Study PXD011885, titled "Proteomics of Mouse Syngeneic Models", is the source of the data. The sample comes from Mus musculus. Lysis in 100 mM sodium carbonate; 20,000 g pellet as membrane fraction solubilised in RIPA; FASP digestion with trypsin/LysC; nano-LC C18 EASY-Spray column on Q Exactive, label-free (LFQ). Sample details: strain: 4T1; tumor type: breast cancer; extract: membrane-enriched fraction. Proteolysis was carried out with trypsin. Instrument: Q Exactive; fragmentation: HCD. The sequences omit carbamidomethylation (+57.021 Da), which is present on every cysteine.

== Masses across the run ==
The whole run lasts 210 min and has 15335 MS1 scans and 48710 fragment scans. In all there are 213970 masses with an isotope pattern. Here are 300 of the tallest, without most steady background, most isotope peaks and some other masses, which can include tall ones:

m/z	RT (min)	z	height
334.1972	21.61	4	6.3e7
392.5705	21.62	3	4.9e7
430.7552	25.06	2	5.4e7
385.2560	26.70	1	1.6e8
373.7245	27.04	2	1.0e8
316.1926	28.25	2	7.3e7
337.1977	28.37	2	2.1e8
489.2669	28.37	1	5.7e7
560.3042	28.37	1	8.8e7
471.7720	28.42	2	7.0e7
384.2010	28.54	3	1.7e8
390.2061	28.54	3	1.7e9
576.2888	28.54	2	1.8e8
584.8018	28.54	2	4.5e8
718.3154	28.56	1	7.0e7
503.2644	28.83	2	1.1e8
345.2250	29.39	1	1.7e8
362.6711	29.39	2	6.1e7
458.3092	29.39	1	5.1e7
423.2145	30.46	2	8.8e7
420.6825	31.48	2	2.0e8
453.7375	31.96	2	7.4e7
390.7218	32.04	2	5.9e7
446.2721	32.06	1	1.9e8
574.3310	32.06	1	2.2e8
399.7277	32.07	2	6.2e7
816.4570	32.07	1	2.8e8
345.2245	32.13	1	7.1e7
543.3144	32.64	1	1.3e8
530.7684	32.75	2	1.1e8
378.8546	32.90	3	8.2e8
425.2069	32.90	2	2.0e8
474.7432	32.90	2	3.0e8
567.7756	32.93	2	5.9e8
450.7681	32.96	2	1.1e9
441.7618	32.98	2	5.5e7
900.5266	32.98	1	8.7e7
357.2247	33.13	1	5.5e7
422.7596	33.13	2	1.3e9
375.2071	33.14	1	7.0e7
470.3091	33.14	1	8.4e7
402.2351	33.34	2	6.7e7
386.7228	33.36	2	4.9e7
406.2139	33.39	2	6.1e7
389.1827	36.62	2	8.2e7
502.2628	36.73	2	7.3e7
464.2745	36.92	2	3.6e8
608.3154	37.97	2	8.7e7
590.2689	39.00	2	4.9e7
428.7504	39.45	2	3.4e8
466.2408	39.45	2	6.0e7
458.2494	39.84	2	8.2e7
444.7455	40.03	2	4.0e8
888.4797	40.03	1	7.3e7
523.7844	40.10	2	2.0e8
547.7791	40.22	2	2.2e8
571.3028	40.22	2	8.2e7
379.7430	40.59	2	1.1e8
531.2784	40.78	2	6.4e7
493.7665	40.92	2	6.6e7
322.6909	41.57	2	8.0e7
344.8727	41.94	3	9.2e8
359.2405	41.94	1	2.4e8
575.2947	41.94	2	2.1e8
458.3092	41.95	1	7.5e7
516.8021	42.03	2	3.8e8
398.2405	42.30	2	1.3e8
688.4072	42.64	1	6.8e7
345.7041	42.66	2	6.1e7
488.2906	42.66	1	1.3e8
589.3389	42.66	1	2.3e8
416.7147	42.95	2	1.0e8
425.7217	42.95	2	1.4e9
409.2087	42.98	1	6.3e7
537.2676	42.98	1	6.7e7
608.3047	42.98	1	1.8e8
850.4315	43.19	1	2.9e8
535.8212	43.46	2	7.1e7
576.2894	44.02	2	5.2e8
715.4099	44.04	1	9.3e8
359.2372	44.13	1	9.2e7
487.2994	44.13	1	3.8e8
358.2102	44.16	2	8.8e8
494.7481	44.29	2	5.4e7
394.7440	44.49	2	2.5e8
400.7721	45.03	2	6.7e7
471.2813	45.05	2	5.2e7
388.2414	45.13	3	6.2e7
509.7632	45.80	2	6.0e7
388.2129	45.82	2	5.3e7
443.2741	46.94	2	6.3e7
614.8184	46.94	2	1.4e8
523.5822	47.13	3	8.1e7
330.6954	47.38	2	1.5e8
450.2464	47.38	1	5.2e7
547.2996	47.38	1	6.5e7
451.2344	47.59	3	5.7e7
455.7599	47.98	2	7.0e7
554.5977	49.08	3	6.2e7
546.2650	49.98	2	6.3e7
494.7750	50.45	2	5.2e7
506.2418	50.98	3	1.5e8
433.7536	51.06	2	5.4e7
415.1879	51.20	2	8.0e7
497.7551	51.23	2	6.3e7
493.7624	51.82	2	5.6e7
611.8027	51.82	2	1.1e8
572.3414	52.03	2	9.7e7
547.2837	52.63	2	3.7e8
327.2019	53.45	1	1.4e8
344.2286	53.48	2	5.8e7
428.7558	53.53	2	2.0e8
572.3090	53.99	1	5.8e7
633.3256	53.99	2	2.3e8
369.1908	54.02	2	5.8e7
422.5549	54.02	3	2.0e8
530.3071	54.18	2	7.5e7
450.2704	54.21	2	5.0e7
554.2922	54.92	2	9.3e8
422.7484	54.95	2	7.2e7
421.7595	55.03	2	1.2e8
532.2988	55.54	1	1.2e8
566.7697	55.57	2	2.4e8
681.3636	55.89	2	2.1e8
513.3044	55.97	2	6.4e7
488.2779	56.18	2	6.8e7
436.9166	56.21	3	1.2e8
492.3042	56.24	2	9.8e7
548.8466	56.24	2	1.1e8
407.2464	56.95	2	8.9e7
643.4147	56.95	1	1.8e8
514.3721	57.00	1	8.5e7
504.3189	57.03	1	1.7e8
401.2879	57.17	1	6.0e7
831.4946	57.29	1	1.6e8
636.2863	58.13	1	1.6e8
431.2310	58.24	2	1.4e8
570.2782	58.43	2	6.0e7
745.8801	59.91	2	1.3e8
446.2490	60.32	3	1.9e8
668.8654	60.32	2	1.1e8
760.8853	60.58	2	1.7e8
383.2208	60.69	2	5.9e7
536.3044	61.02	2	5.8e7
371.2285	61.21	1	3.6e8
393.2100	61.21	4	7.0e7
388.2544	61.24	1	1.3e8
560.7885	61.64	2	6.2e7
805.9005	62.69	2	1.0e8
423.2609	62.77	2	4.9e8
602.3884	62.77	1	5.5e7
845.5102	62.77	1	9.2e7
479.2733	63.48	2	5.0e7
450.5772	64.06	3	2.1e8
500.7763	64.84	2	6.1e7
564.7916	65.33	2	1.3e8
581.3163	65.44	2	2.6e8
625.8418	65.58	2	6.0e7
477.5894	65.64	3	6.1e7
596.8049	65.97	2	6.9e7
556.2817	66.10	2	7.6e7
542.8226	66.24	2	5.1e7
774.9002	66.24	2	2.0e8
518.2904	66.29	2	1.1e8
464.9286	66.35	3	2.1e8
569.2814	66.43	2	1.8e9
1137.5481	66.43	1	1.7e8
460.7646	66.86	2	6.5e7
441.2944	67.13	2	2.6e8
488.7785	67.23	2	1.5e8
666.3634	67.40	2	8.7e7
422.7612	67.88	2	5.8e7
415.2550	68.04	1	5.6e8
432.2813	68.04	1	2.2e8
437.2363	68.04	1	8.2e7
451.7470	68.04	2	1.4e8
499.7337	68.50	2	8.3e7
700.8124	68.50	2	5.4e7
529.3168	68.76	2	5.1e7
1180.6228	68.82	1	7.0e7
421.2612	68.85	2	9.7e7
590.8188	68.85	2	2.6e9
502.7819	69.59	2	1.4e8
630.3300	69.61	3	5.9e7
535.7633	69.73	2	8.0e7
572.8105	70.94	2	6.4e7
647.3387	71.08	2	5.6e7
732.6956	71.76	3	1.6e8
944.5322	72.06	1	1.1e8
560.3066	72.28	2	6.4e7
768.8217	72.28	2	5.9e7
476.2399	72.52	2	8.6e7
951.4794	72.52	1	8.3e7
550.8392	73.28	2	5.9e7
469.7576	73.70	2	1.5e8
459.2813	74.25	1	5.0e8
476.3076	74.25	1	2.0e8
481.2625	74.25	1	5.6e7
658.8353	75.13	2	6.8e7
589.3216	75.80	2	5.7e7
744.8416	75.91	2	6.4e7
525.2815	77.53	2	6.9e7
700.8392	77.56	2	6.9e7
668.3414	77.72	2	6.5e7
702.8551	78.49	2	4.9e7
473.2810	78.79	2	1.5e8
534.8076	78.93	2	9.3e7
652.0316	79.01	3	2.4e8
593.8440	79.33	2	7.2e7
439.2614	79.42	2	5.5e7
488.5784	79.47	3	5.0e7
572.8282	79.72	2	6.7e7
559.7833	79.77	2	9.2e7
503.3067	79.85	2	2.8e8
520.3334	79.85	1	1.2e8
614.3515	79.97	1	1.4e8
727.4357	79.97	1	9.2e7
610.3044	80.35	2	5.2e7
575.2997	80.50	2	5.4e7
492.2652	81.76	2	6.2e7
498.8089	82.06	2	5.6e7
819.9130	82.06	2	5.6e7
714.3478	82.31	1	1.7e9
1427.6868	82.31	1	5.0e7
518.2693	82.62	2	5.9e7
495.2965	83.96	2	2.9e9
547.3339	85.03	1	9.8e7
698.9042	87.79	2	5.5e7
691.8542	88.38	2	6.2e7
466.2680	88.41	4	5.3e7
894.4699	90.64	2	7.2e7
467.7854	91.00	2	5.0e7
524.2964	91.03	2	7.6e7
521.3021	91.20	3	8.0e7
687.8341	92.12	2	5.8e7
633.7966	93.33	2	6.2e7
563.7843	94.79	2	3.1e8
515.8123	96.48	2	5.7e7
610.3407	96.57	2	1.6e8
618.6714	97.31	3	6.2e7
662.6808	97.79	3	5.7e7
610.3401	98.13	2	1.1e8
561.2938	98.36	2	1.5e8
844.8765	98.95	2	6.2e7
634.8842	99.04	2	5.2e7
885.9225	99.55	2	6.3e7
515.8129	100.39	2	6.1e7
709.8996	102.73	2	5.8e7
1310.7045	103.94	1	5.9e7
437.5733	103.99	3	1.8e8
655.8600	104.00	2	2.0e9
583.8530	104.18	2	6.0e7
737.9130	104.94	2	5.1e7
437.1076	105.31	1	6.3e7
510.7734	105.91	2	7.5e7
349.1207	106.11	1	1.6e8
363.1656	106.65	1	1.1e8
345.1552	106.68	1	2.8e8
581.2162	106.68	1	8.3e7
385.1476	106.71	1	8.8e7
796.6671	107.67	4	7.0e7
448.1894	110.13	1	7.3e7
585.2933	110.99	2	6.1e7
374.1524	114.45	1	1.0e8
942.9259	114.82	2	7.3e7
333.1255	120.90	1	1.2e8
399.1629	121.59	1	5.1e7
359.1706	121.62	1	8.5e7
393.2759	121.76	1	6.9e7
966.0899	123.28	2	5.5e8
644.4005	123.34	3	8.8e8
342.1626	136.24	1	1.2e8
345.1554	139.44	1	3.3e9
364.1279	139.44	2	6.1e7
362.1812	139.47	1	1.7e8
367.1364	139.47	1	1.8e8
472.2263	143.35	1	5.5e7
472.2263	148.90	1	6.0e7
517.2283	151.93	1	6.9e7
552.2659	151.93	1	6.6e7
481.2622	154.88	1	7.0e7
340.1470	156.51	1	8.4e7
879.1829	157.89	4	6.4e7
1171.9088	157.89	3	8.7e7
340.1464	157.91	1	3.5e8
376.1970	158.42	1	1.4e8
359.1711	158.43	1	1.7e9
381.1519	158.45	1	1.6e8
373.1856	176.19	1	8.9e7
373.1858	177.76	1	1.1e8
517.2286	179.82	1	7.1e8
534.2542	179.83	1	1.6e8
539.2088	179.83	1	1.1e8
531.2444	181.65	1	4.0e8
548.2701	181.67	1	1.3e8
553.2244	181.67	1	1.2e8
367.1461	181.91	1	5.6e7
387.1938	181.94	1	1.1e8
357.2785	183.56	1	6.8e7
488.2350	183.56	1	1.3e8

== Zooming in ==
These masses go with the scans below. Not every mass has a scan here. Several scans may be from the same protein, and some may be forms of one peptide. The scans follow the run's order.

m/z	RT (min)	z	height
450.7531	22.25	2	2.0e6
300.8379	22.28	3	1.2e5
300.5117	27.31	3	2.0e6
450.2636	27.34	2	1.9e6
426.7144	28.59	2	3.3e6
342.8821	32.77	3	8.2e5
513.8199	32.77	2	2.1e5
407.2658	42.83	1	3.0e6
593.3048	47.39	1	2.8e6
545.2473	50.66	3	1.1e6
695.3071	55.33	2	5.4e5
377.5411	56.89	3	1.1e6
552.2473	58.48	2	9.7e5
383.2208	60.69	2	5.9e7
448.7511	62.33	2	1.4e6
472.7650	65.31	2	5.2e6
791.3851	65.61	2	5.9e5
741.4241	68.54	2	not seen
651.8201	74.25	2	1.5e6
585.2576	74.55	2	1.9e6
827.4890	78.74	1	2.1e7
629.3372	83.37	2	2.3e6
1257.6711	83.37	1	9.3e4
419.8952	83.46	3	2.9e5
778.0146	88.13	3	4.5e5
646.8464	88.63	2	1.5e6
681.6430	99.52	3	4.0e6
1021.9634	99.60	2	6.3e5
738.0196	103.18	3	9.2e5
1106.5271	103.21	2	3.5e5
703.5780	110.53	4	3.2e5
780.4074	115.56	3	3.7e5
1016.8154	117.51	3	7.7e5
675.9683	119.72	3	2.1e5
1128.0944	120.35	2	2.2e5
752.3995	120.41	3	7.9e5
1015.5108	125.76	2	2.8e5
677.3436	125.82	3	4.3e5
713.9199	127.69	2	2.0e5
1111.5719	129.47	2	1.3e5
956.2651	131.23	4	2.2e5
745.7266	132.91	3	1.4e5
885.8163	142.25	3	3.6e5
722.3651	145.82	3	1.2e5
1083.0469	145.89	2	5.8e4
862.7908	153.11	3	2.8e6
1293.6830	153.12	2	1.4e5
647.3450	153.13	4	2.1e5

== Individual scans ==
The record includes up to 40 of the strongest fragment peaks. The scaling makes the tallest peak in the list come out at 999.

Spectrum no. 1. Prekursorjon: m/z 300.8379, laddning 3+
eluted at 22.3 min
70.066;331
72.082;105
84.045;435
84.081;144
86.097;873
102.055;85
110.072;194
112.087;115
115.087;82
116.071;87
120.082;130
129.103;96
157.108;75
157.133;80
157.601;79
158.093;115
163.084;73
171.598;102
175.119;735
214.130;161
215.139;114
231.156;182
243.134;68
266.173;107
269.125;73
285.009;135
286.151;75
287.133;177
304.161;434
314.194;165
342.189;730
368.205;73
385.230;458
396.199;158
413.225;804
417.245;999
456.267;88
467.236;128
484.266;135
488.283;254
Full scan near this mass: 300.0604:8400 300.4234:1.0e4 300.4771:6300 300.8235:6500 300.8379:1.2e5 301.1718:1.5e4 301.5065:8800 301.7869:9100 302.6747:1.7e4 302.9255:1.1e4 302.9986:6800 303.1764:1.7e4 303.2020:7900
Proposed peptides: {"RGQAALER": "90%"}
From: Large ribosomal subunit protein uL13 (Rpl13a, P19253)
Fragment matches: imm. E-H2O at 84.045, imm. L/I at 86.097, imm. E at 102.055, imm. R-NH3 at 112.087, y1-H2O at 157.108, y1-NH3 at 158.093, b3-NH3++ at 163.084, b3++ at 171.598, y1 at 175.119, b2 at 214.130, internal-LE-CO at 215.139, internal-LE at 243.134, y2-H2O at 286.151, y2-NH3 at 287.133, y2 at 304.161, a3 at 314.194, b3 at 342.189, a4 at 385.230, b4-NH3 at 396.199, b4 at 413.225, y3 at 417.245, a5 at 456.267, b5-NH3 at 467.236, b5 at 484.266, y4 at 488.283

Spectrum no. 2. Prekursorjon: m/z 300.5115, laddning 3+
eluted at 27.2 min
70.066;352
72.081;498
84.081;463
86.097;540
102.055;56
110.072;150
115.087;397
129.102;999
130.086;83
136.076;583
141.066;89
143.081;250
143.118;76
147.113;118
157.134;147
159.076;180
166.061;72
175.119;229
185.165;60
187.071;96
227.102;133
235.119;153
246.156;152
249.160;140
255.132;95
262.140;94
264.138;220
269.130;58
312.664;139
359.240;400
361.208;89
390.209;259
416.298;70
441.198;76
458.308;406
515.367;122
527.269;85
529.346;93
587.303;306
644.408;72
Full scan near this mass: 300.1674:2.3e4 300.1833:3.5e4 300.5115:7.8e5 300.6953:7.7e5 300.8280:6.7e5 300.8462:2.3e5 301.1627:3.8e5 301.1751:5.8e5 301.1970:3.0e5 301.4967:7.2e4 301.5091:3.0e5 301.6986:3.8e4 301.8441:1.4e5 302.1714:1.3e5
Proposed peptides: {"ALKPEVDK": "99%"}
From: Catenin alpha-1 (Ctnna1, P26231)
Fragment matches: imm. P at 70.066, imm. V at 72.081, imm. K-NH3 at 84.081, imm. L/I at 86.097, imm. E at 102.055, y1-H2O at 129.102, y1-NH3 at 130.086, y1 at 147.113, a2 at 157.134, y2 at 262.140, y3 at 361.208, internal-PEVD at 441.198, y5 at 587.303

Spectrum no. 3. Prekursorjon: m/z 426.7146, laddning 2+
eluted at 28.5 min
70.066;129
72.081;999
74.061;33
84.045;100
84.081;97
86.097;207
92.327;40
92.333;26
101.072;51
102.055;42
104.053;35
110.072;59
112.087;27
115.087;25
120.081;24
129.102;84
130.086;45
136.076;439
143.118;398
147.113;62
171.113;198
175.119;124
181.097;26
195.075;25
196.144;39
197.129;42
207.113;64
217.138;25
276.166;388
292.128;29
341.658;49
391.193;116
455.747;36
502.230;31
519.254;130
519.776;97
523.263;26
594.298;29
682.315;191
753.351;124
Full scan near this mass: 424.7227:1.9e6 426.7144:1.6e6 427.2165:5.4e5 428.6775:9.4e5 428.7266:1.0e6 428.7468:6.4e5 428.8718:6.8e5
Proposed peptides: {"VAYQDTR": "99%"}
From: Nuclear pore membrane glycoprotein 210 (Nup210, Q9QY81)
Fragment matches: imm. V at 72.081, imm. T at 74.061, imm. Q-NH3 at 84.045, imm. Q at 101.072, imm. R-NH3 at 112.087, imm. Y at 136.076, a2 at 143.118, b2 at 171.113, y1 at 175.119, y2 at 276.166, internal-YQ at 292.128, y5++ at 341.658, y3 at 391.193, y4-NH3 at 502.230, y4 at 519.254, y5 at 682.315, y6 at 753.351

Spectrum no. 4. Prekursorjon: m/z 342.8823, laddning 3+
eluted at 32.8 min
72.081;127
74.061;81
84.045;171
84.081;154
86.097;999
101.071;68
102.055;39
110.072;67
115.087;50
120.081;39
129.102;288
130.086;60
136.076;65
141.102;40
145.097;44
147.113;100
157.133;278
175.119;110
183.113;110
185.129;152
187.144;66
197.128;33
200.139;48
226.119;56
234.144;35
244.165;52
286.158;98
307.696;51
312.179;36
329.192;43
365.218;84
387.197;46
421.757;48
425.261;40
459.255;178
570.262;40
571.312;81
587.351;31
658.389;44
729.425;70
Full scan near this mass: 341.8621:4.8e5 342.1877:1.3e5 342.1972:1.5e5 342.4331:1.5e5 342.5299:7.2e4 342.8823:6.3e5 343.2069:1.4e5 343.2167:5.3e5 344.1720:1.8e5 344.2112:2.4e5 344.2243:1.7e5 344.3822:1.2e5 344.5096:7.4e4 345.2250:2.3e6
Proposed peptides: {"LALAAKPQSK": "99%"}
From: Catenin alpha-1 (Ctnna1, P26231)
Fragment matches: y1++ at 74.061, imm. Q-NH3 at 84.045, imm. K-NH3 at 84.081, imm. L/I at 86.097, imm. Q at 101.071, y1-H2O at 129.102, y1-NH3 at 130.086, y1 at 147.113, a2 at 157.133, b2 at 185.129, internal-AK at 200.139, internal-PQ at 226.119, y2 at 234.144, y7++ at 365.218, y8++ at 421.757, y4 at 459.255, y5 at 587.351, y6 at 658.389, y7 at 729.425

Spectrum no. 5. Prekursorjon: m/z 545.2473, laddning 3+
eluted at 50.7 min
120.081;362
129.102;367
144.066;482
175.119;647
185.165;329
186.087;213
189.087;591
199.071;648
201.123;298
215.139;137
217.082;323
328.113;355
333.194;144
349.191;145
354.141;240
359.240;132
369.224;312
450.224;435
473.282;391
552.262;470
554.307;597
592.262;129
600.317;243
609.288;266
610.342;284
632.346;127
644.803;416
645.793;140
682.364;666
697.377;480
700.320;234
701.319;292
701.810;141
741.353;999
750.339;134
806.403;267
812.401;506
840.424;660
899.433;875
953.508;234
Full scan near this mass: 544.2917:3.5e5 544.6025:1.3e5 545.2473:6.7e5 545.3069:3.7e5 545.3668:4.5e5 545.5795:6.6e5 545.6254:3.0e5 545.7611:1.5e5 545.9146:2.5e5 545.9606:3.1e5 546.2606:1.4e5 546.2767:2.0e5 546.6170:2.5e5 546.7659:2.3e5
Proposed peptides: {"DTEANGFSDSHNALR": "99%"}
From: Nuclear pore membrane glycoprotein 210 (Nup210, Q9QY81)
Fragment matches: imm. F at 120.081, y1 at 175.119, internal-AN at 186.087, a2 at 189.087, b2-H2O at 199.071, b2 at 217.082, b3-H2O at 328.113, y6++ at 349.191, y3 at 359.240, y8++ at 450.224, y4 at 473.282, y10++ at 552.262, y11++ at 609.288, y5 at 610.342, y12++ at 644.803, y6 at 697.377, y13-H2O++ at 700.320, y7 at 812.401, y8 at 899.433

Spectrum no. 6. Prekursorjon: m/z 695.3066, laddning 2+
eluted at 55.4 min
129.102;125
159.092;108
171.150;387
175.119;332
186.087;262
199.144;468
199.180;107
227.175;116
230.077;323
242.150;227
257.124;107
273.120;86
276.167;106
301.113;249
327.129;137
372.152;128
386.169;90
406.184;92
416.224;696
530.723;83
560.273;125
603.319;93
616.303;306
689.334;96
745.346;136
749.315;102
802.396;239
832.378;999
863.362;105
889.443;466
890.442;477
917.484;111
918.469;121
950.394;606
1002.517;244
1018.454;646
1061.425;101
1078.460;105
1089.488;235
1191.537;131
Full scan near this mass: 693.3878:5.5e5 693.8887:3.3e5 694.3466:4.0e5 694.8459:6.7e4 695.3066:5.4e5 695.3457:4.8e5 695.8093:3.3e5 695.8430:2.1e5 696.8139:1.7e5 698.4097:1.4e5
Proposed peptides: {"GGDAAWSEAEPGSR": "99%"}
From: DNA mismatch repair protein Msh6 (Msh6, P54276)
Fragment matches: imm. W at 159.092, y1 at 175.119, b3 at 230.077, a4 at 273.120, b4 at 301.113, b5 at 372.152, y4 at 416.224, y6 at 616.303, y7 at 745.346, y8 at 832.378, y9 at 1018.454, y10 at 1089.488

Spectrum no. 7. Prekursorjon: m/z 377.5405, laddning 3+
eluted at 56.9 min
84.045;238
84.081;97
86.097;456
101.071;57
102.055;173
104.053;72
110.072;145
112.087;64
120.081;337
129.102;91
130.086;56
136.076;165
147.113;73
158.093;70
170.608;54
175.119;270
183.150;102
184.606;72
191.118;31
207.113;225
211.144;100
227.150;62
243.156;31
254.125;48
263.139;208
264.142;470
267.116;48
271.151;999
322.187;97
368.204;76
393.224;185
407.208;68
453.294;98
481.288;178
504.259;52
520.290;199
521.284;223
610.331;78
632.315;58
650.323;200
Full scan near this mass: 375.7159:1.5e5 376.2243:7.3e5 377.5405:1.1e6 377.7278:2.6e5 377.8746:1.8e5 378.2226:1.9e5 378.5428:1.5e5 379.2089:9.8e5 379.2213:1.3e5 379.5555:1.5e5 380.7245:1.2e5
Proposed peptides: {"RNPLEQAFR": "99%"}
From: Fatty acyl-CoA reductase 1 (Far1, Q922J9)
Fragment matches: imm. E-H2O at 84.045, imm. L/I at 86.097, imm. Q at 101.071, imm. E at 102.055, imm. R-NH3 at 112.087, imm. F at 120.081, y1-NH3 at 158.093, y1 at 175.119, internal-PL-CO at 183.150, b3++ at 184.606, internal-PL at 211.144, a2 at 243.156, b2-NH3 at 254.125, b2 at 271.151, y2 at 322.187, b3 at 368.204, y3 at 393.224, a4 at 453.294, b4 at 481.288, y4-NH3 at 504.259, y4 at 521.284, b5 at 610.331, y5-H2O at 632.315, y5 at 650.323

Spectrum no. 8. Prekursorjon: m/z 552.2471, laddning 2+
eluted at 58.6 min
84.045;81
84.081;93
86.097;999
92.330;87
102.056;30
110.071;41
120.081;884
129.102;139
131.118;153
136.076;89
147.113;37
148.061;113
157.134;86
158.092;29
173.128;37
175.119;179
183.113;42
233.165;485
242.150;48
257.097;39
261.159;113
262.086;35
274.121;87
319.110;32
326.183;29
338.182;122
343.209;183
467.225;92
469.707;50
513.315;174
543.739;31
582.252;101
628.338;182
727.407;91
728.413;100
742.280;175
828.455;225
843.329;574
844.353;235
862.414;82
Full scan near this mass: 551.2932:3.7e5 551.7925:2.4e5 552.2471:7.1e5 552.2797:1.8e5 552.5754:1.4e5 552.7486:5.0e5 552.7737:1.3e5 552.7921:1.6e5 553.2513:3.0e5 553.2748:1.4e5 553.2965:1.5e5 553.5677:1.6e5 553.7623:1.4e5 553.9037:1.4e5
Proposed peptides: {"FLTCDEYR": "99%"}
From: Inositol 1,4,5-trisphosphate-gated calcium channel ITPR3 (Itpr3, P70227)
Fragment matches: imm. E-H2O at 84.045, imm. L/I at 86.097, imm. E at 102.056, imm. F at 120.081, imm. Y at 136.076, y1-NH3 at 158.092, y1 at 175.119, a2 at 233.165, b2 at 261.159, internal-TC at 262.086, y2 at 338.182, y3 at 467.225, y7-H2O++ at 469.707, y4 at 582.252, y5 at 742.280, y6 at 843.329
Apparently also in the isolation window: ICTVDGIPAR/2 at m/z 551.29, with b2 at 274.121, y3 at 343.209, y5 at 513.315, y6 at 628.338, y7 at 727.407, y8 at 828.455

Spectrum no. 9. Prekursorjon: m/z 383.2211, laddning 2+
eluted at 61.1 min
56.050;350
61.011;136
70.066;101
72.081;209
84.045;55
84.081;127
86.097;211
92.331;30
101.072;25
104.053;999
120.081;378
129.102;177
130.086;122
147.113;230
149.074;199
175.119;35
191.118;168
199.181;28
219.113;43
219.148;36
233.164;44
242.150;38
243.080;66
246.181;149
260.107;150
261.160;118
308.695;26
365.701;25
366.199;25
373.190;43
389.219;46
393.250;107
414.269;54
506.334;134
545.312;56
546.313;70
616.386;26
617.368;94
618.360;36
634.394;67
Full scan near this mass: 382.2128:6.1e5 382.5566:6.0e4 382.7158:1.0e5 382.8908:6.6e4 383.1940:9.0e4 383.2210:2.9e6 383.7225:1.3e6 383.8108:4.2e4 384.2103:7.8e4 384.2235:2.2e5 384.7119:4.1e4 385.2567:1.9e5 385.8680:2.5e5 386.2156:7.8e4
Proposed peptides: not identified

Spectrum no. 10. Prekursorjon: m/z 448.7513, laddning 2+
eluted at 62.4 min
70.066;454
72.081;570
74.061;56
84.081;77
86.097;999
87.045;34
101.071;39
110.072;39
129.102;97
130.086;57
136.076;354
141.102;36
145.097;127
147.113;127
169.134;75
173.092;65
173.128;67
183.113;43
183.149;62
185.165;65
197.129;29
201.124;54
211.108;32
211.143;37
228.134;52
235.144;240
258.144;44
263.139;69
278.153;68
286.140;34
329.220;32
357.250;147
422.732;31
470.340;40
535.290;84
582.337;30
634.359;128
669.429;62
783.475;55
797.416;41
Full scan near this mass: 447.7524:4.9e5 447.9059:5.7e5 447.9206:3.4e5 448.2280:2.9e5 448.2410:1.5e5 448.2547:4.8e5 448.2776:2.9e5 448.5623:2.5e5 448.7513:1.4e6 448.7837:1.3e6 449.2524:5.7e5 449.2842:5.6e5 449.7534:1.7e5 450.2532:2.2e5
Proposed peptides: {"VYVSGLMK": "99%"}
From: Adipocyte plasma membrane-associated protein (Apmap, Q9D7N9)
Fragment matches: imm. V at 72.081, imm. K-NH3 at 84.081, imm. L/I at 86.097, y1-H2O at 129.102, y1-NH3 at 130.086, imm. Y at 136.076, y1 at 147.113, a2 at 235.144, internal-SGL at 258.144, b2 at 263.139, y2 at 278.153, y5 at 535.290, y6 at 634.359, y7 at 797.416

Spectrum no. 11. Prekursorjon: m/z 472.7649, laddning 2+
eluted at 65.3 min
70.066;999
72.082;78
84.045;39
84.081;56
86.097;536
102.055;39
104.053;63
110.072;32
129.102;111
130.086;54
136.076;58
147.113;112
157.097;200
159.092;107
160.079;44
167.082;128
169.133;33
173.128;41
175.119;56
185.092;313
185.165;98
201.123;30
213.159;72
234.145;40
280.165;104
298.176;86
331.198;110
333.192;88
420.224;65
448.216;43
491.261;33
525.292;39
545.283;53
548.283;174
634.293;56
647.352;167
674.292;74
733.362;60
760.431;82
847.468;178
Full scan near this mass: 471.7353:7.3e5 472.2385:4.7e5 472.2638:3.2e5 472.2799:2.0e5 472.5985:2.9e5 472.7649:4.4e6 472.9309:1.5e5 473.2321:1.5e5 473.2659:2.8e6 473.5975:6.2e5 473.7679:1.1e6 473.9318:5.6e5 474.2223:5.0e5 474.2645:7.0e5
Proposed peptides: {"PSIVGASWK": "99%"}
From: Fatty acyl-CoA reductase 1 (Far1, Q922J9)
Fragment matches: imm. P at 70.066, imm. V at 72.082, imm. K-NH3 at 84.081, imm. L/I at 86.097, y1-H2O at 129.102, y1-NH3 at 130.086, y1 at 147.113, a2 at 157.097, imm. W at 159.092, b2-H2O at 167.082, internal-SI-CO at 173.128, b2 at 185.092, internal-IV-CO at 185.165, internal-SI at 201.123, internal-IV at 213.159, b3-H2O at 280.165, b3 at 298.176, y2 at 333.192, y3 at 420.224, y4 at 491.261, y5 at 548.283, y6 at 647.352, y7 at 760.431, y8 at 847.468

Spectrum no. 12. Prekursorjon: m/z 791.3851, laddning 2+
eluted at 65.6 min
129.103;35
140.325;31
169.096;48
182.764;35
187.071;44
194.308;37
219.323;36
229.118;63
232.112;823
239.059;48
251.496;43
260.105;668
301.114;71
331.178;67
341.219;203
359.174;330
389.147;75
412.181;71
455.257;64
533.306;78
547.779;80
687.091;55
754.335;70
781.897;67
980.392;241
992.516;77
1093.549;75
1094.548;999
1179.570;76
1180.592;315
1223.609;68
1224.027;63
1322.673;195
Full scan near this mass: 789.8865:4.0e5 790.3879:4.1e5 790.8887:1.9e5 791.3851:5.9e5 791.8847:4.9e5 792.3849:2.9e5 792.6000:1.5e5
Proposed peptides: {"CVVEPAAGDLDNPPK": "90%"}
From: Inositol 1,4,5-trisphosphate-gated calcium channel ITPR3 (Itpr3, P70227)
Fragment matches: y1-H2O at 129.103, internal-PA at 169.096, internal-VE at 229.118, a2 at 232.112, b2 at 260.105, a3 at 331.178, y3 at 341.219, b3 at 359.174, internal-PAAGD at 412.181, y4 at 455.257, y11++ at 547.779, y11 at 1094.548, y12 at 1223.609, y13 at 1322.673

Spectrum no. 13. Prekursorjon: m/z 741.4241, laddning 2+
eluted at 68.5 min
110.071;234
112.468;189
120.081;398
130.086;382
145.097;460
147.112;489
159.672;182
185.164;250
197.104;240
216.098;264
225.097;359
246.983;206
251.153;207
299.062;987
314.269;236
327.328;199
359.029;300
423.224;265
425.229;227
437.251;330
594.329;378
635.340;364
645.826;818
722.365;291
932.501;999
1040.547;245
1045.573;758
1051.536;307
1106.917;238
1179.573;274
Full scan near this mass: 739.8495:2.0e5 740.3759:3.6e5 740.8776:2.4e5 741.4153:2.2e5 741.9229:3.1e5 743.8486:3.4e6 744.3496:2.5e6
Proposed peptides: {"LVSHLTSQLNELK": "80%"}
From: Inositol 1,4,5-trisphosphate-gated calcium channel ITPR3 (Itpr3, P70227), if the peptide is right
Fragment matches: imm. H at 110.071, y1-NH3 at 130.086, y1 at 147.112, a2 at 185.164, b8-NH3++ at 425.229, b4 at 437.251, y11++ at 635.340, y8 at 932.501

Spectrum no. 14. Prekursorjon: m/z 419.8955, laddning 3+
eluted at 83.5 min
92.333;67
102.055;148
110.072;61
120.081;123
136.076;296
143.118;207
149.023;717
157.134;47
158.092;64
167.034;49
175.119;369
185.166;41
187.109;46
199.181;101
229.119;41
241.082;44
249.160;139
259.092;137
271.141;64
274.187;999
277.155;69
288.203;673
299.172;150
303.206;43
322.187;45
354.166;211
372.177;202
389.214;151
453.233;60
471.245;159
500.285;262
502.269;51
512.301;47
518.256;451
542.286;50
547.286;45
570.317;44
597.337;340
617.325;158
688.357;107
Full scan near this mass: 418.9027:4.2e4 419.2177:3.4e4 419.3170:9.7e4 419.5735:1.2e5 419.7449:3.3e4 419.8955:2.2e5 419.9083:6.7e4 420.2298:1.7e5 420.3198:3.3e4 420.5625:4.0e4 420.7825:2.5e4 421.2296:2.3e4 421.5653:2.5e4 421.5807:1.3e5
Proposed peptides: {"EELVVAVEDVR": "99%"}
From: Catenin alpha-1 (Ctnna1, P26231)
Fragment matches: a1 at 102.055, y1-NH3 at 158.092, y1 at 175.119, internal-VE at 229.119, b2-H2O at 241.082, b2 at 259.092, y2 at 274.187, b3-H2O at 354.166, b3 at 372.177, y3 at 389.214, b4-H2O at 453.233, b4 at 471.245, y4 at 518.256, b5 at 570.317, y5 at 617.325, y6 at 688.357

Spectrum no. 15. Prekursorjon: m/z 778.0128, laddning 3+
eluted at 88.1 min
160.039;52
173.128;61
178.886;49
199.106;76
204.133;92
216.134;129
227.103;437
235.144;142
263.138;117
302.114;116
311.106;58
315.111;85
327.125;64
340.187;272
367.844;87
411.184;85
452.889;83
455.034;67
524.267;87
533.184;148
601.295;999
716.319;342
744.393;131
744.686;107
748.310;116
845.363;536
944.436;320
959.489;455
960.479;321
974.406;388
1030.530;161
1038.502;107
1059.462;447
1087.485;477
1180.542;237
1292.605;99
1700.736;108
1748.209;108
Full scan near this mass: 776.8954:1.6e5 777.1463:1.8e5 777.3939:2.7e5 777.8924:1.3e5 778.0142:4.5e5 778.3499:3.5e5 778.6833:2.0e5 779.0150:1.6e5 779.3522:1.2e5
Proposed peptides: {"SKPGCSMPEIWDVEDPDNAGK": "99%"}
From: Protein C-mannosyl-transferase DPY19L1 (Dpy19l1, A6X919)
Fragment matches: b2-NH3 at 199.106, y2 at 204.133, b2 at 216.134, internal-PE at 227.103, internal-WD at 302.114, internal-PGC at 315.111, internal-PEI at 340.187, internal-PGCSM at 533.184, y6 at 601.295, y7 at 716.319, b7 at 748.310, b8 at 845.363, y9 at 944.436, b9 at 974.406, y10 at 1059.462, b10 at 1087.485

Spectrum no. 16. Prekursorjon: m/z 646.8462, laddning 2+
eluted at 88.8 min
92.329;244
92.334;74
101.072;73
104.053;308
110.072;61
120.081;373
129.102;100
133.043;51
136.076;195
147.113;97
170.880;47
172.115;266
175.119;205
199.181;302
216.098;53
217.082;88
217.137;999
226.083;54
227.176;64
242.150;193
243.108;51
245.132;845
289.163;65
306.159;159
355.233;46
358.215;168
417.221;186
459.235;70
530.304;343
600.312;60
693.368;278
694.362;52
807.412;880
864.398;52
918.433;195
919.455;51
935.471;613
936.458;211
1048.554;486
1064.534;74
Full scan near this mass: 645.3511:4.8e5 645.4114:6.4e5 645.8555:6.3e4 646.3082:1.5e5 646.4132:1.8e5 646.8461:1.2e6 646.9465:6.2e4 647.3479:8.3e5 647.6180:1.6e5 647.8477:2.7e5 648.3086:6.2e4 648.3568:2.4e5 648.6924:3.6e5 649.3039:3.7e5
Proposed peptides: {"MLLQNYLQNR": "99%"}
From: Inositol 1,4,5-trisphosphate-gated calcium channel ITPR3 (Itpr3, P70227)
Fragment matches: imm. Q at 101.072, imm. M at 104.053, imm. Y at 136.076, y1 at 175.119, internal-LL-CO at 199.181, a2 at 217.137, internal-LL at 227.176, internal-LQ at 242.150, internal-QN at 243.108, b2 at 245.132, y2 at 289.163, internal-LLQ at 355.233, b3 at 358.215, y3 at 417.221, y4 at 530.304, b5 at 600.312, y5 at 693.368, y6 at 807.412, y7-NH3 at 918.433, y7 at 935.471, y8 at 1048.554

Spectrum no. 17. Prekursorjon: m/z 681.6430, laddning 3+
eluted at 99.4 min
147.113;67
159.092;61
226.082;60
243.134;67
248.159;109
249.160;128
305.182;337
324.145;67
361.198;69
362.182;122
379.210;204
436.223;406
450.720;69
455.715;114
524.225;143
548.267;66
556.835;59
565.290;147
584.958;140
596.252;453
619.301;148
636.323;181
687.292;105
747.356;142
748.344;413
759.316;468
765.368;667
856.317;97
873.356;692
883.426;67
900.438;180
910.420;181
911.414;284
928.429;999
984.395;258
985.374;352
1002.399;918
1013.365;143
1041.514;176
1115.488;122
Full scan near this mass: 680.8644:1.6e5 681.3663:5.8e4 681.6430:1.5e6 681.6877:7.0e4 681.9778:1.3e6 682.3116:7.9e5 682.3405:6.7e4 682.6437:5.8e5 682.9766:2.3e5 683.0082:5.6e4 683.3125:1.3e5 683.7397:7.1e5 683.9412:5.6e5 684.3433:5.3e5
Proposed peptides: {"QLHWAEYIENYCMGTK": "99%"}
From: Fatty acyl-CoA reductase 1 (Far1, Q922J9)
Fragment matches: y1 at 147.113, imm. W at 159.092, internal-IE at 243.134, y2 at 248.159, y3 at 305.182, internal-HW at 324.145, b3-H2O at 361.198, b3-NH3 at 362.182, b3 at 379.210, y4 at 436.223, b7-H2O++ at 455.715, internal-HWAE at 524.225, b4-NH3 at 548.267, b4 at 565.290, y5 at 596.252, b5-NH3 at 619.301, b5 at 636.323, b6-H2O at 747.356, b6-NH3 at 748.344, y6 at 759.316, b6 at 765.368, y7 at 873.356, a7 at 900.438, b7-H2O at 910.420, b7 at 928.429, y8-H2O at 984.395, y8-NH3 at 985.374, y8 at 1002.399, b8 at 1041.514, y9 at 1115.488

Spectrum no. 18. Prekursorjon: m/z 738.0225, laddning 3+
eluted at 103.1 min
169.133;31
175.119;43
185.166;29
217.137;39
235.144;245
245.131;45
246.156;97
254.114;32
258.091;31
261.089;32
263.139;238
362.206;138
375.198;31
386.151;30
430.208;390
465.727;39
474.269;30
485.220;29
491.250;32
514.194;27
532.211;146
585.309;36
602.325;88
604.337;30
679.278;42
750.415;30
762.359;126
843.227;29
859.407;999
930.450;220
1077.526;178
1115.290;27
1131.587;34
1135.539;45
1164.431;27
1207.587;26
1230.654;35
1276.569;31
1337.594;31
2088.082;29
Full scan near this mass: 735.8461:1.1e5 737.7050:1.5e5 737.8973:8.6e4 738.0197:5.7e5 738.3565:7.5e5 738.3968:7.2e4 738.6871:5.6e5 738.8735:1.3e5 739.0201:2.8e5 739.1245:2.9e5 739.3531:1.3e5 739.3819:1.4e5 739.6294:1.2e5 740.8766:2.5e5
Proposed peptides: {"VYVIEPSSMEFAPCQVEAR": "99%"}
From: Nuclear pore membrane glycoprotein 210 (Nup210, Q9QY81)
Fragment matches: y1 at 175.119, a2 at 235.144, b2-H2O at 245.131, y2 at 246.156, internal-PC at 258.091, internal-ME at 261.089, b2 at 263.139, b3 at 362.206, y3 at 375.198, internal-PCQ at 386.151, y7++ at 430.208, y8++ at 465.727, y4 at 474.269, internal-PCQV at 485.220, internal-PSSME at 532.211, y5-NH3 at 585.309, y5 at 602.325, b5 at 604.337, internal-PSSMEF at 679.278, y6 at 762.359, y7 at 859.407, y8 at 930.450, y9 at 1077.526, b10 at 1135.539, y11 at 1337.594

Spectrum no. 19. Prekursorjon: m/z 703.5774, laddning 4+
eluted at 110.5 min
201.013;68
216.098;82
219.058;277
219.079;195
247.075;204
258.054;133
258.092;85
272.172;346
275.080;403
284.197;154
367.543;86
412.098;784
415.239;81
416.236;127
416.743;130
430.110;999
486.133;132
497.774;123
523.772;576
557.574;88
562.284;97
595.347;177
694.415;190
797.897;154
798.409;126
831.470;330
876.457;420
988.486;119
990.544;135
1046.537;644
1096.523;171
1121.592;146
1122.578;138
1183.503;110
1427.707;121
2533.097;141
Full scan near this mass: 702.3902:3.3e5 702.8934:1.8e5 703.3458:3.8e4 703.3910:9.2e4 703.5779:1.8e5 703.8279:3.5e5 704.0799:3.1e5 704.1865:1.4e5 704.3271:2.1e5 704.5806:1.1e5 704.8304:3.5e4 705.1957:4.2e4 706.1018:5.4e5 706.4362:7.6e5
Proposed peptides: {"NCTTGSTNPFHWGEVEYHVISTFK": "90%"}
From: Fatty acyl-CoA reductase 1 (Far1, Q922J9)
Fragment matches: b2-NH3 at 258.054, b2 at 275.080, y7++ at 416.236, y8++ at 497.774, y9++ at 562.284, y5 at 595.347, y6 at 694.415, y13++ at 797.897, y7 at 831.470, y16++ at 988.486

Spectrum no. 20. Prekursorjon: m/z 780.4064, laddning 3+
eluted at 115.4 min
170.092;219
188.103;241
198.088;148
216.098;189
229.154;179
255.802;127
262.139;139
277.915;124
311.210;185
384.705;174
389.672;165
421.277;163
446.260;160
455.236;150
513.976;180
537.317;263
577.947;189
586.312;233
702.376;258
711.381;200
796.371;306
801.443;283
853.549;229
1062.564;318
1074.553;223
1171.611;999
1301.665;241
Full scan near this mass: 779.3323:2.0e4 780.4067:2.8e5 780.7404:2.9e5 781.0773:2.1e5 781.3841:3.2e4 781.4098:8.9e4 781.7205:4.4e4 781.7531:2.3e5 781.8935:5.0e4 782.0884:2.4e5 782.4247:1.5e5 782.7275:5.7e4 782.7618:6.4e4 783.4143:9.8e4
Proposed peptides: {"QSPLYSHLLEPSWVQQLADK": "90%"}
From: Xyloside xylosyltransferase 1 (Xxylt1, Q3U4G3)
Fragment matches: a2 at 188.103, b2-H2O at 198.088, b2 at 216.098, y2 at 262.139, y4 at 446.260, b8-NH3++ at 455.236, y10++ at 586.312, y6 at 702.376, internal-PLYSHL at 711.381, b7-NH3 at 796.371, y7 at 801.443, y18++ at 1062.564, y9 at 1074.553, y10 at 1171.611

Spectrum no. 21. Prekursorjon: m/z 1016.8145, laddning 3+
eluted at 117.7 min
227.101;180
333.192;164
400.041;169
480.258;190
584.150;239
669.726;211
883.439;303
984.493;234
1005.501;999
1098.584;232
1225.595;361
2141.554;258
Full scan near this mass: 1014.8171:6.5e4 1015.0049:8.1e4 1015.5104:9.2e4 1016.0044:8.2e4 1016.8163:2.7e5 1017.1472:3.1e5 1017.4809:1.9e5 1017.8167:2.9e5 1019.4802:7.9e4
Proposed peptides: {"DLRPGNMVTITCSSYQGYPEAEVFWK": "60%"}
From: CD276 antigen (Cd276, Q8VE98), if the peptide is right
Fragment matches: internal-PE at 227.101, y2 at 333.192, y3 at 480.258, b8 at 883.439, b9 at 984.493, y8 at 1005.501, y10 at 1225.595

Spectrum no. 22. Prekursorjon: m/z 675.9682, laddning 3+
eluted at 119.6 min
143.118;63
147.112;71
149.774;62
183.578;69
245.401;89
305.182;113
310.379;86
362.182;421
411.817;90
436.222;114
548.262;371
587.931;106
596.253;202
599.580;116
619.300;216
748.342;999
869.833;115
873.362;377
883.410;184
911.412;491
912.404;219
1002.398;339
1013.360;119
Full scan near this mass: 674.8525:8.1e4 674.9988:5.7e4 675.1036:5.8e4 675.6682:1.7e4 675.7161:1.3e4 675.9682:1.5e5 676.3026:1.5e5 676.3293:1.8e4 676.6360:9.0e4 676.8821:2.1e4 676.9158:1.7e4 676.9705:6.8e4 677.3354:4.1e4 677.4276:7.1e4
Compared with scan 17, this peptide measures about 17.02 Da lighter. Recurring here: that scan's y1, y3, y4, y5, y7 and y8. Shifted by that mass: scan 17's b3 to 362.182, b4 to 548.262, b5 to 619.300, b6 to 748.342, b7 to 911.412.
Proposed peptides: {"[-17.0265]-QLHWAEYIENYCMGTK": "99%"}
From: Fatty acyl-CoA reductase 1 (Far1, Q922J9)
Fragment matches: y1 at 147.112, y3 at 305.182, b3 at 362.182, y4 at 436.222, b4 at 548.262, y5 at 596.253, b5 at 619.300, b6 at 748.342, y7 at 873.362, a7 at 883.410, b7 at 911.412, y8 at 1002.398

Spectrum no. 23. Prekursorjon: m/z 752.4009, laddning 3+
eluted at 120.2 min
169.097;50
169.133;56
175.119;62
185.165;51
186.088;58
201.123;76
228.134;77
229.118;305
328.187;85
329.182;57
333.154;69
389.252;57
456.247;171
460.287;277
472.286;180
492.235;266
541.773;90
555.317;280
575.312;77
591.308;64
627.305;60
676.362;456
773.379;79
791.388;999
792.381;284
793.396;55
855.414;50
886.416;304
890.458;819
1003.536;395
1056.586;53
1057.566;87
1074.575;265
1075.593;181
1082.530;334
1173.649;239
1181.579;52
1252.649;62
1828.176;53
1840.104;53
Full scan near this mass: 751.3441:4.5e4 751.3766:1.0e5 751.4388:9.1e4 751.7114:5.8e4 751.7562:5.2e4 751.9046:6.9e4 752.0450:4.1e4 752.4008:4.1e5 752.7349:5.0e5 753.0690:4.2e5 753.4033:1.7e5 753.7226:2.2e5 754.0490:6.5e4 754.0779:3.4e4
Proposed peptides: {"VEVQVSEDPVVALVDTDATLR": "99%"}
From: CD276 antigen (Cd276, Q8VE98)
Fragment matches: y1 at 175.119, a2 at 201.123, internal-VQ at 228.134, b2 at 229.118, b3 at 328.187, y3 at 389.252, b4 at 456.247, y4 at 460.287, b5 at 555.317, y5 at 575.312, y6 at 676.362, y7-H2O at 773.379, y7 at 791.388, b8 at 886.416, y8 at 890.458, y9 at 1003.536, y10-H2O at 1056.586, y10-NH3 at 1057.566, y10 at 1074.575, b10 at 1082.530, y11 at 1173.649, b12 at 1252.649

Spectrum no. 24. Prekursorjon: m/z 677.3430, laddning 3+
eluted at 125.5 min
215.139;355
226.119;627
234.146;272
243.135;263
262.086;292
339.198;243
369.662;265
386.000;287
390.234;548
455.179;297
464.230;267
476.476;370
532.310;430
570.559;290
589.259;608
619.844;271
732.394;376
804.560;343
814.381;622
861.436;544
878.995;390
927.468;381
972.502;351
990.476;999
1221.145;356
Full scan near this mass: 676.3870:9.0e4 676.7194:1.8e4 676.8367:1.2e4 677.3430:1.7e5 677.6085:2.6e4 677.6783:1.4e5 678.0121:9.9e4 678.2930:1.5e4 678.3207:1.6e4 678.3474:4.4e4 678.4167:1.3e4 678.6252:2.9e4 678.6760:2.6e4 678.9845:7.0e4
Proposed peptides: {"TCVDLPQLLEEAEAAGVSK": "99%"}
From: Zinc transporter ZIP4 (Slc39a4, Q78IQ7)
Fragment matches: internal-LE-CO at 215.139, internal-PQ at 226.119, y2 at 234.146, internal-LE at 243.135, b2 at 262.086, y4 at 390.234, y6 at 532.310, y8 at 732.394, b7 at 814.381, y9 at 861.436, b8 at 927.468, y10 at 990.476

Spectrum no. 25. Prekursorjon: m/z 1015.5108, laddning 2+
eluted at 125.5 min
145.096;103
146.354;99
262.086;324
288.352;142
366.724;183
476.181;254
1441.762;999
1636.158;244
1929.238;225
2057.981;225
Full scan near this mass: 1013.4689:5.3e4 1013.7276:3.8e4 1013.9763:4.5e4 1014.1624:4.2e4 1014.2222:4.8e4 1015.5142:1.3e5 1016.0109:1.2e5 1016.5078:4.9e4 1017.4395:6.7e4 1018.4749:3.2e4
Proposed peptides: {"TCVDLPQLLEEAEAAGVSK": "60%"}
From: Zinc transporter ZIP4 (Slc39a4, Q78IQ7), if the peptide is right
Fragment matches: b2 at 262.086, b4 at 476.181, y14 at 1441.762

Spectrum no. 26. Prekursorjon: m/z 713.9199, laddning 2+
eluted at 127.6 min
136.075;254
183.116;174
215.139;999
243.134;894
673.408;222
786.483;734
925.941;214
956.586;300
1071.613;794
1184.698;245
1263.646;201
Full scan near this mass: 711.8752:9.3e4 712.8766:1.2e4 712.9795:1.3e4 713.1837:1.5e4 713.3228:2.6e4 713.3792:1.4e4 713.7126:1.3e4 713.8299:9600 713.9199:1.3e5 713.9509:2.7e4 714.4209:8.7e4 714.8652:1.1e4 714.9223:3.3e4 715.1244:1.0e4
Proposed peptides: {"LELDGLLNTLVAR": "90%"}
From: Zinc transporter ZIP4 (Slc39a4, Q78IQ7)
Fragment matches: a2 at 215.139, b2 at 243.134, y6 at 673.408, y7 at 786.483, y9 at 956.586, y10 at 1071.613, y11 at 1184.698

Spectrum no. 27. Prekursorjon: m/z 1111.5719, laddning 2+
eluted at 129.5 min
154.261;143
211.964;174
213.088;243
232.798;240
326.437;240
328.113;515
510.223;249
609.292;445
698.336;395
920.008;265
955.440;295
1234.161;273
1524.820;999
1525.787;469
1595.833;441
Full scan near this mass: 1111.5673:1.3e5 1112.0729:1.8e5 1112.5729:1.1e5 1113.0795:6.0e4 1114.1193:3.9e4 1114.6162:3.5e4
Proposed peptides: {"DPDVTVAPVFLLGESSVEYGK": "90%"}
From: Fatty acid desaturase 3 (Fads3, Q9JJE7)
Fragment matches: b2 at 213.088, b3 at 328.113, b5-H2O at 510.223, b6-H2O at 609.292, b7 at 698.336, y9 at 955.440, y15 at 1595.833

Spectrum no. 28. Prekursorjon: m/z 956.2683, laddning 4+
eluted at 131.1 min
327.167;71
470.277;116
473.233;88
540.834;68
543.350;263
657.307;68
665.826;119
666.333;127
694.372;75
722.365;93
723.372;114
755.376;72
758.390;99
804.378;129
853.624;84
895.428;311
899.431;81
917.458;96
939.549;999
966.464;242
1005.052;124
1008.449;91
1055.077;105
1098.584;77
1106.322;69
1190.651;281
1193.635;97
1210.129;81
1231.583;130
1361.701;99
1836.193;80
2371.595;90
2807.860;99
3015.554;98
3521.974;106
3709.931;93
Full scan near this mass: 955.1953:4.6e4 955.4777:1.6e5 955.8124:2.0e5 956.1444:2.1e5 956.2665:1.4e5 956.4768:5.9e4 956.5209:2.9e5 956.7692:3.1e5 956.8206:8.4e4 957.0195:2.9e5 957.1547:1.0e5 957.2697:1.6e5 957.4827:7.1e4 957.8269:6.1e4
Proposed peptides: {"VLMTCQALGEQVIALSVGNRPSLSNPFPAVEPTVVK": "60%"}
From: Nuclear pore membrane glycoprotein 210 (Nup210, Q9QY81), if the peptide is right
Fragment matches: y9++ at 470.277, y5 at 543.350, b7 at 804.378, b8 at 917.458, y9 at 939.549, y19++ at 1005.052, b11 at 1231.583

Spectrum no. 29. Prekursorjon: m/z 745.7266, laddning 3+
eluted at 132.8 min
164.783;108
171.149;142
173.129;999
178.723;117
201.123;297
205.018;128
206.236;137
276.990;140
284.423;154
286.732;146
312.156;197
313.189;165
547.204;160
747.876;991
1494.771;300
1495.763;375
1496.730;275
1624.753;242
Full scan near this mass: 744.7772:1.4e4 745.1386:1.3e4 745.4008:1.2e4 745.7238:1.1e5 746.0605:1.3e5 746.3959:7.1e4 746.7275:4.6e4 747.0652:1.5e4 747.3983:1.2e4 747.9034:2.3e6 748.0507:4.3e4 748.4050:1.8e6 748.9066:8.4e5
Proposed peptides: {"SLEGGVVVPVDYHLLMMFTK": "60%"}
From: Xyloside xylosyltransferase 1 (Xxylt1, Q3U4G3), if the peptide is right
Fragment matches: a2 at 173.129, b2 at 201.123, b3-H2O at 312.156, internal-GGVV at 313.189, y12++ at 747.876, y12 at 1494.771, y12 13C at 1495.763

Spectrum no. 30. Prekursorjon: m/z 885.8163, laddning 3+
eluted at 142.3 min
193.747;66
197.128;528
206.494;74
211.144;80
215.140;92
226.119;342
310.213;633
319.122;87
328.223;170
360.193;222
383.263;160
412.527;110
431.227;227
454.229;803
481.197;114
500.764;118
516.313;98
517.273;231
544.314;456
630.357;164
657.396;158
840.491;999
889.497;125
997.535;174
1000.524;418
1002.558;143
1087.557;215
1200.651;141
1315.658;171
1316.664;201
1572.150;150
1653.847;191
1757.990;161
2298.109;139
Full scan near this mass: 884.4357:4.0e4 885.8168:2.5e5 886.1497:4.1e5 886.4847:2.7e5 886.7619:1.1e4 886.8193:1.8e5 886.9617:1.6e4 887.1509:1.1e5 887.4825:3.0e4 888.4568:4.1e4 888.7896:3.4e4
Proposed peptides: {"LTLMPVYALPQLDLSCPLLQQNK": "99%"}
From: Nuclear pore membrane glycoprotein 210 (Nup210, Q9QY81)
Fragment matches: b2-H2O at 197.128, internal-LP at 211.144, b2 at 215.140, internal-PQ at 226.119, b3-H2O at 310.213, b3 at 328.223, internal-PVY at 360.193, internal-PVYA at 431.227, internal-PQLD at 454.229, y8++ at 500.764, y4 at 517.273, internal-PVYAL at 544.314, y5 at 630.357, y7 at 840.491, b8 at 889.497, y8 at 1000.524, b9 at 1002.558, y9 at 1087.557, y10 at 1200.651, y11 at 1315.658, y11 13C at 1316.664, y14 at 1653.847

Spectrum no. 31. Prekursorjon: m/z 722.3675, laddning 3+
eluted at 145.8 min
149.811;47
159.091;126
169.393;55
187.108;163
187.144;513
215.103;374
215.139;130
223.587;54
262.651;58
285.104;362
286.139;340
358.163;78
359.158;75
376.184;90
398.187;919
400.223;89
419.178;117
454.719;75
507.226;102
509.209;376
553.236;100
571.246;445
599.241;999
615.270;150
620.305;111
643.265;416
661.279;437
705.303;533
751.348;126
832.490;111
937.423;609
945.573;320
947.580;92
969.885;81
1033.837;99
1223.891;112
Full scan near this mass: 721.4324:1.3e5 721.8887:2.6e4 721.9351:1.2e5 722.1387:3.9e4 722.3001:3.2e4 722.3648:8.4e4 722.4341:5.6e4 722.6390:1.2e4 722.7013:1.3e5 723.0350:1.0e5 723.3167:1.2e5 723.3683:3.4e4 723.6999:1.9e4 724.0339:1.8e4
Proposed peptides: {"TIVEAPSFLNGVWMIMNDK": "90%"}
From: Protein C-mannosyl-transferase DPY19L1 (Dpy19l1, A6X919)
Fragment matches: imm. W at 159.091, a2 at 187.144, b2 at 215.139, y3-NH3 at 359.158, y3 at 376.184, y4 at 507.226, y5 at 620.305, y6 at 751.348, y7 at 937.423

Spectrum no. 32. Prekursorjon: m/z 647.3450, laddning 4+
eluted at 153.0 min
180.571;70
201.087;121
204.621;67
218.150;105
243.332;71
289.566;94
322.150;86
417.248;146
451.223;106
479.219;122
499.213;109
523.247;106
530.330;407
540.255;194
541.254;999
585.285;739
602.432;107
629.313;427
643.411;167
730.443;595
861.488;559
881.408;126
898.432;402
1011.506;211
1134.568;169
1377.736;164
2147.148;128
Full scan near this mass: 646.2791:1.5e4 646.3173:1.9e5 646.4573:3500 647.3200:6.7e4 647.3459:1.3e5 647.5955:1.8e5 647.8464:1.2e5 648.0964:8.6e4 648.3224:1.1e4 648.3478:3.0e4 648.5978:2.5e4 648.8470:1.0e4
Proposed peptides: {"AEVQNLGGELVVSGVDSAMSLIQAAK": "90%"}
From: Catenin alpha-1 (Ctnna1, P26231)
Fragment matches: b2 at 201.087, y2 at 218.150, y4 at 417.248, y5 at 530.330, y6 at 643.411, y7 at 730.443, y8 at 861.488, b9-NH3 at 881.408, b9 at 898.432, b10 at 1011.506, y11 at 1134.568

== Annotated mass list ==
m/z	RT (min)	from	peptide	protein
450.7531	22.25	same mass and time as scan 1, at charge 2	RGQAALER	Rpl13a
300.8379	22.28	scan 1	RGQAALER	Rpl13a
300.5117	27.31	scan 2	ALKPEVDK	Ctnna1
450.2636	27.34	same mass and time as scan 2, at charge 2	ALKPEVDK	Ctnna1
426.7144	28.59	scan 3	VAYQDTR	Nup210
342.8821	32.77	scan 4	LALAAKPQSK	Ctnna1
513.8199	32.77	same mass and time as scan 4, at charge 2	LALAAKPQSK	Ctnna1
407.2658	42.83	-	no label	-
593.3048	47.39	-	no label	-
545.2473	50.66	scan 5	DTEANGFSDSHNALR	Nup210
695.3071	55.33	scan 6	GGDAAWSEAEPGSR	Msh6
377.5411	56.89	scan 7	RNPLEQAFR	Far1
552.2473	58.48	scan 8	FLTCDEYR	Itpr3
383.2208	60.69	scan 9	no label	-
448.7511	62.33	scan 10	VYVSGLMK	Apmap
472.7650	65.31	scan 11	PSIVGASWK	Far1
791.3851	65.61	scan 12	CVVEPAAGDLDNPPK	Itpr3
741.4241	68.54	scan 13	LVSHLTSQLNELK (uncertain)	Itpr3, if the peptide is right
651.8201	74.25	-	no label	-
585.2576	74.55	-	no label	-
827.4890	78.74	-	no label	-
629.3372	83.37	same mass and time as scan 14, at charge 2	EELVVAVEDVR	Ctnna1
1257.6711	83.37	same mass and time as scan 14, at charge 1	EELVVAVEDVR	Ctnna1
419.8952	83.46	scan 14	EELVVAVEDVR	Ctnna1
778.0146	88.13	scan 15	SKPGCSMPEIWDVEDPDNAGK	Dpy19l1
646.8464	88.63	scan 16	MLLQNYLQNR	Itpr3
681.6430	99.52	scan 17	QLHWAEYIENYCMGTK	Far1
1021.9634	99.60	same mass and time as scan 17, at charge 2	QLHWAEYIENYCMGTK	Far1
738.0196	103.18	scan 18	VYVIEPSSMEFAPCQVEAR	Nup210
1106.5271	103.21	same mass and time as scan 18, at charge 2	VYVIEPSSMEFAPCQVEAR	Nup210
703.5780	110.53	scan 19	NCTTGSTNPFHWGEVEYHVISTFK	Far1
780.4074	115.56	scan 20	QSPLYSHLLEPSWVQQLADK	Xxylt1
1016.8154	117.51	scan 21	DLRPGNMVTITCSSYQGYPEAEVFWK (uncertain)	Cd276, if the peptide is right
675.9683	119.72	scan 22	[-17.0265]-QLHWAEYIENYCMGTK	Far1
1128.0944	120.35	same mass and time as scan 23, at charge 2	VEVQVSEDPVVALVDTDATLR	Cd276
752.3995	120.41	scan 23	VEVQVSEDPVVALVDTDATLR	Cd276
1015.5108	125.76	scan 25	TCVDLPQLLEEAEAAGVSK (uncertain)	Slc39a4, if the peptide is right
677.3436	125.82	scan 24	TCVDLPQLLEEAEAAGVSK	Slc39a4
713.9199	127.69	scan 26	LELDGLLNTLVAR	Slc39a4
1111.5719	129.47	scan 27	DPDVTVAPVFLLGESSVEYGK	Fads3
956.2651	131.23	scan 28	VLMTCQALGEQVIALSVGNRPSLSNPFPAVEPTVVK (uncertain)	Nup210, if the peptide is right
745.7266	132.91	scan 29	SLEGGVVVPVDYHLLMMFTK (uncertain)	Xxylt1, if the peptide is right
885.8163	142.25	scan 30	LTLMPVYALPQLDLSCPLLQQNK	Nup210
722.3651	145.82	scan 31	TIVEAPSFLNGVWMIMNDK	Dpy19l1
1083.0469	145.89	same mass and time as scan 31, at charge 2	TIVEAPSFLNGVWMIMNDK	Dpy19l1
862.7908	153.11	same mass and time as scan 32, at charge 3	AEVQNLGGELVVSGVDSAMSLIQAAK	Ctnna1
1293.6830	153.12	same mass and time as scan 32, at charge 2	AEVQNLGGELVVSGVDSAMSLIQAAK	Ctnna1
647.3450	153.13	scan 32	AEVQNLGGELVVSGVDSAMSLIQAAK	Ctnna1

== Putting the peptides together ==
- Scans 2, 4, 14 and 32: 4 peptides of Catenin alpha-1 (Ctnna1, P26231). These scans cover residues 88-98, 179-186, 469-478 and 798-823 of its 906 residues.
- Scans 3, 5, 18 and 30: 4 peptides of Nuclear pore membrane glycoprotein 210 (Nup210, Q9QY81). These scans cover residues 164-178, 530-548, 752-774 and 935-941 of its 1886 residues. Scan 28 may belong here too.
- Scans 7, 11, 17, 19 and 22: 4 peptides of Fatty acyl-CoA reductase 1 (Far1, Q922J9). These scans cover residues 229-237, 304-336 and 427-442 of its 515 residues.
- Scans 8, 12 and 16: 3 peptides of Inositol 1,4,5-trisphosphate-gated calcium channel ITPR3 (Itpr3, P70227). These scans cover residues 36-50, 251-258 and 1689-1698 of its 2670 residues. Scan 13 may belong here too.
- Scans 15 and 31: 2 peptides of Protein C-mannosyl-transferase DPY19L1 (Dpy19l1, A6X919). These scans cover residues 144-162 and 694-714 of its 746 residues.
- Scans 24 and 26: 2 peptides of Zinc transporter ZIP4 (Slc39a4, Q78IQ7). These scans cover residues 41-53 and 159-177 of its 660 residues. Scan 25 may belong here too.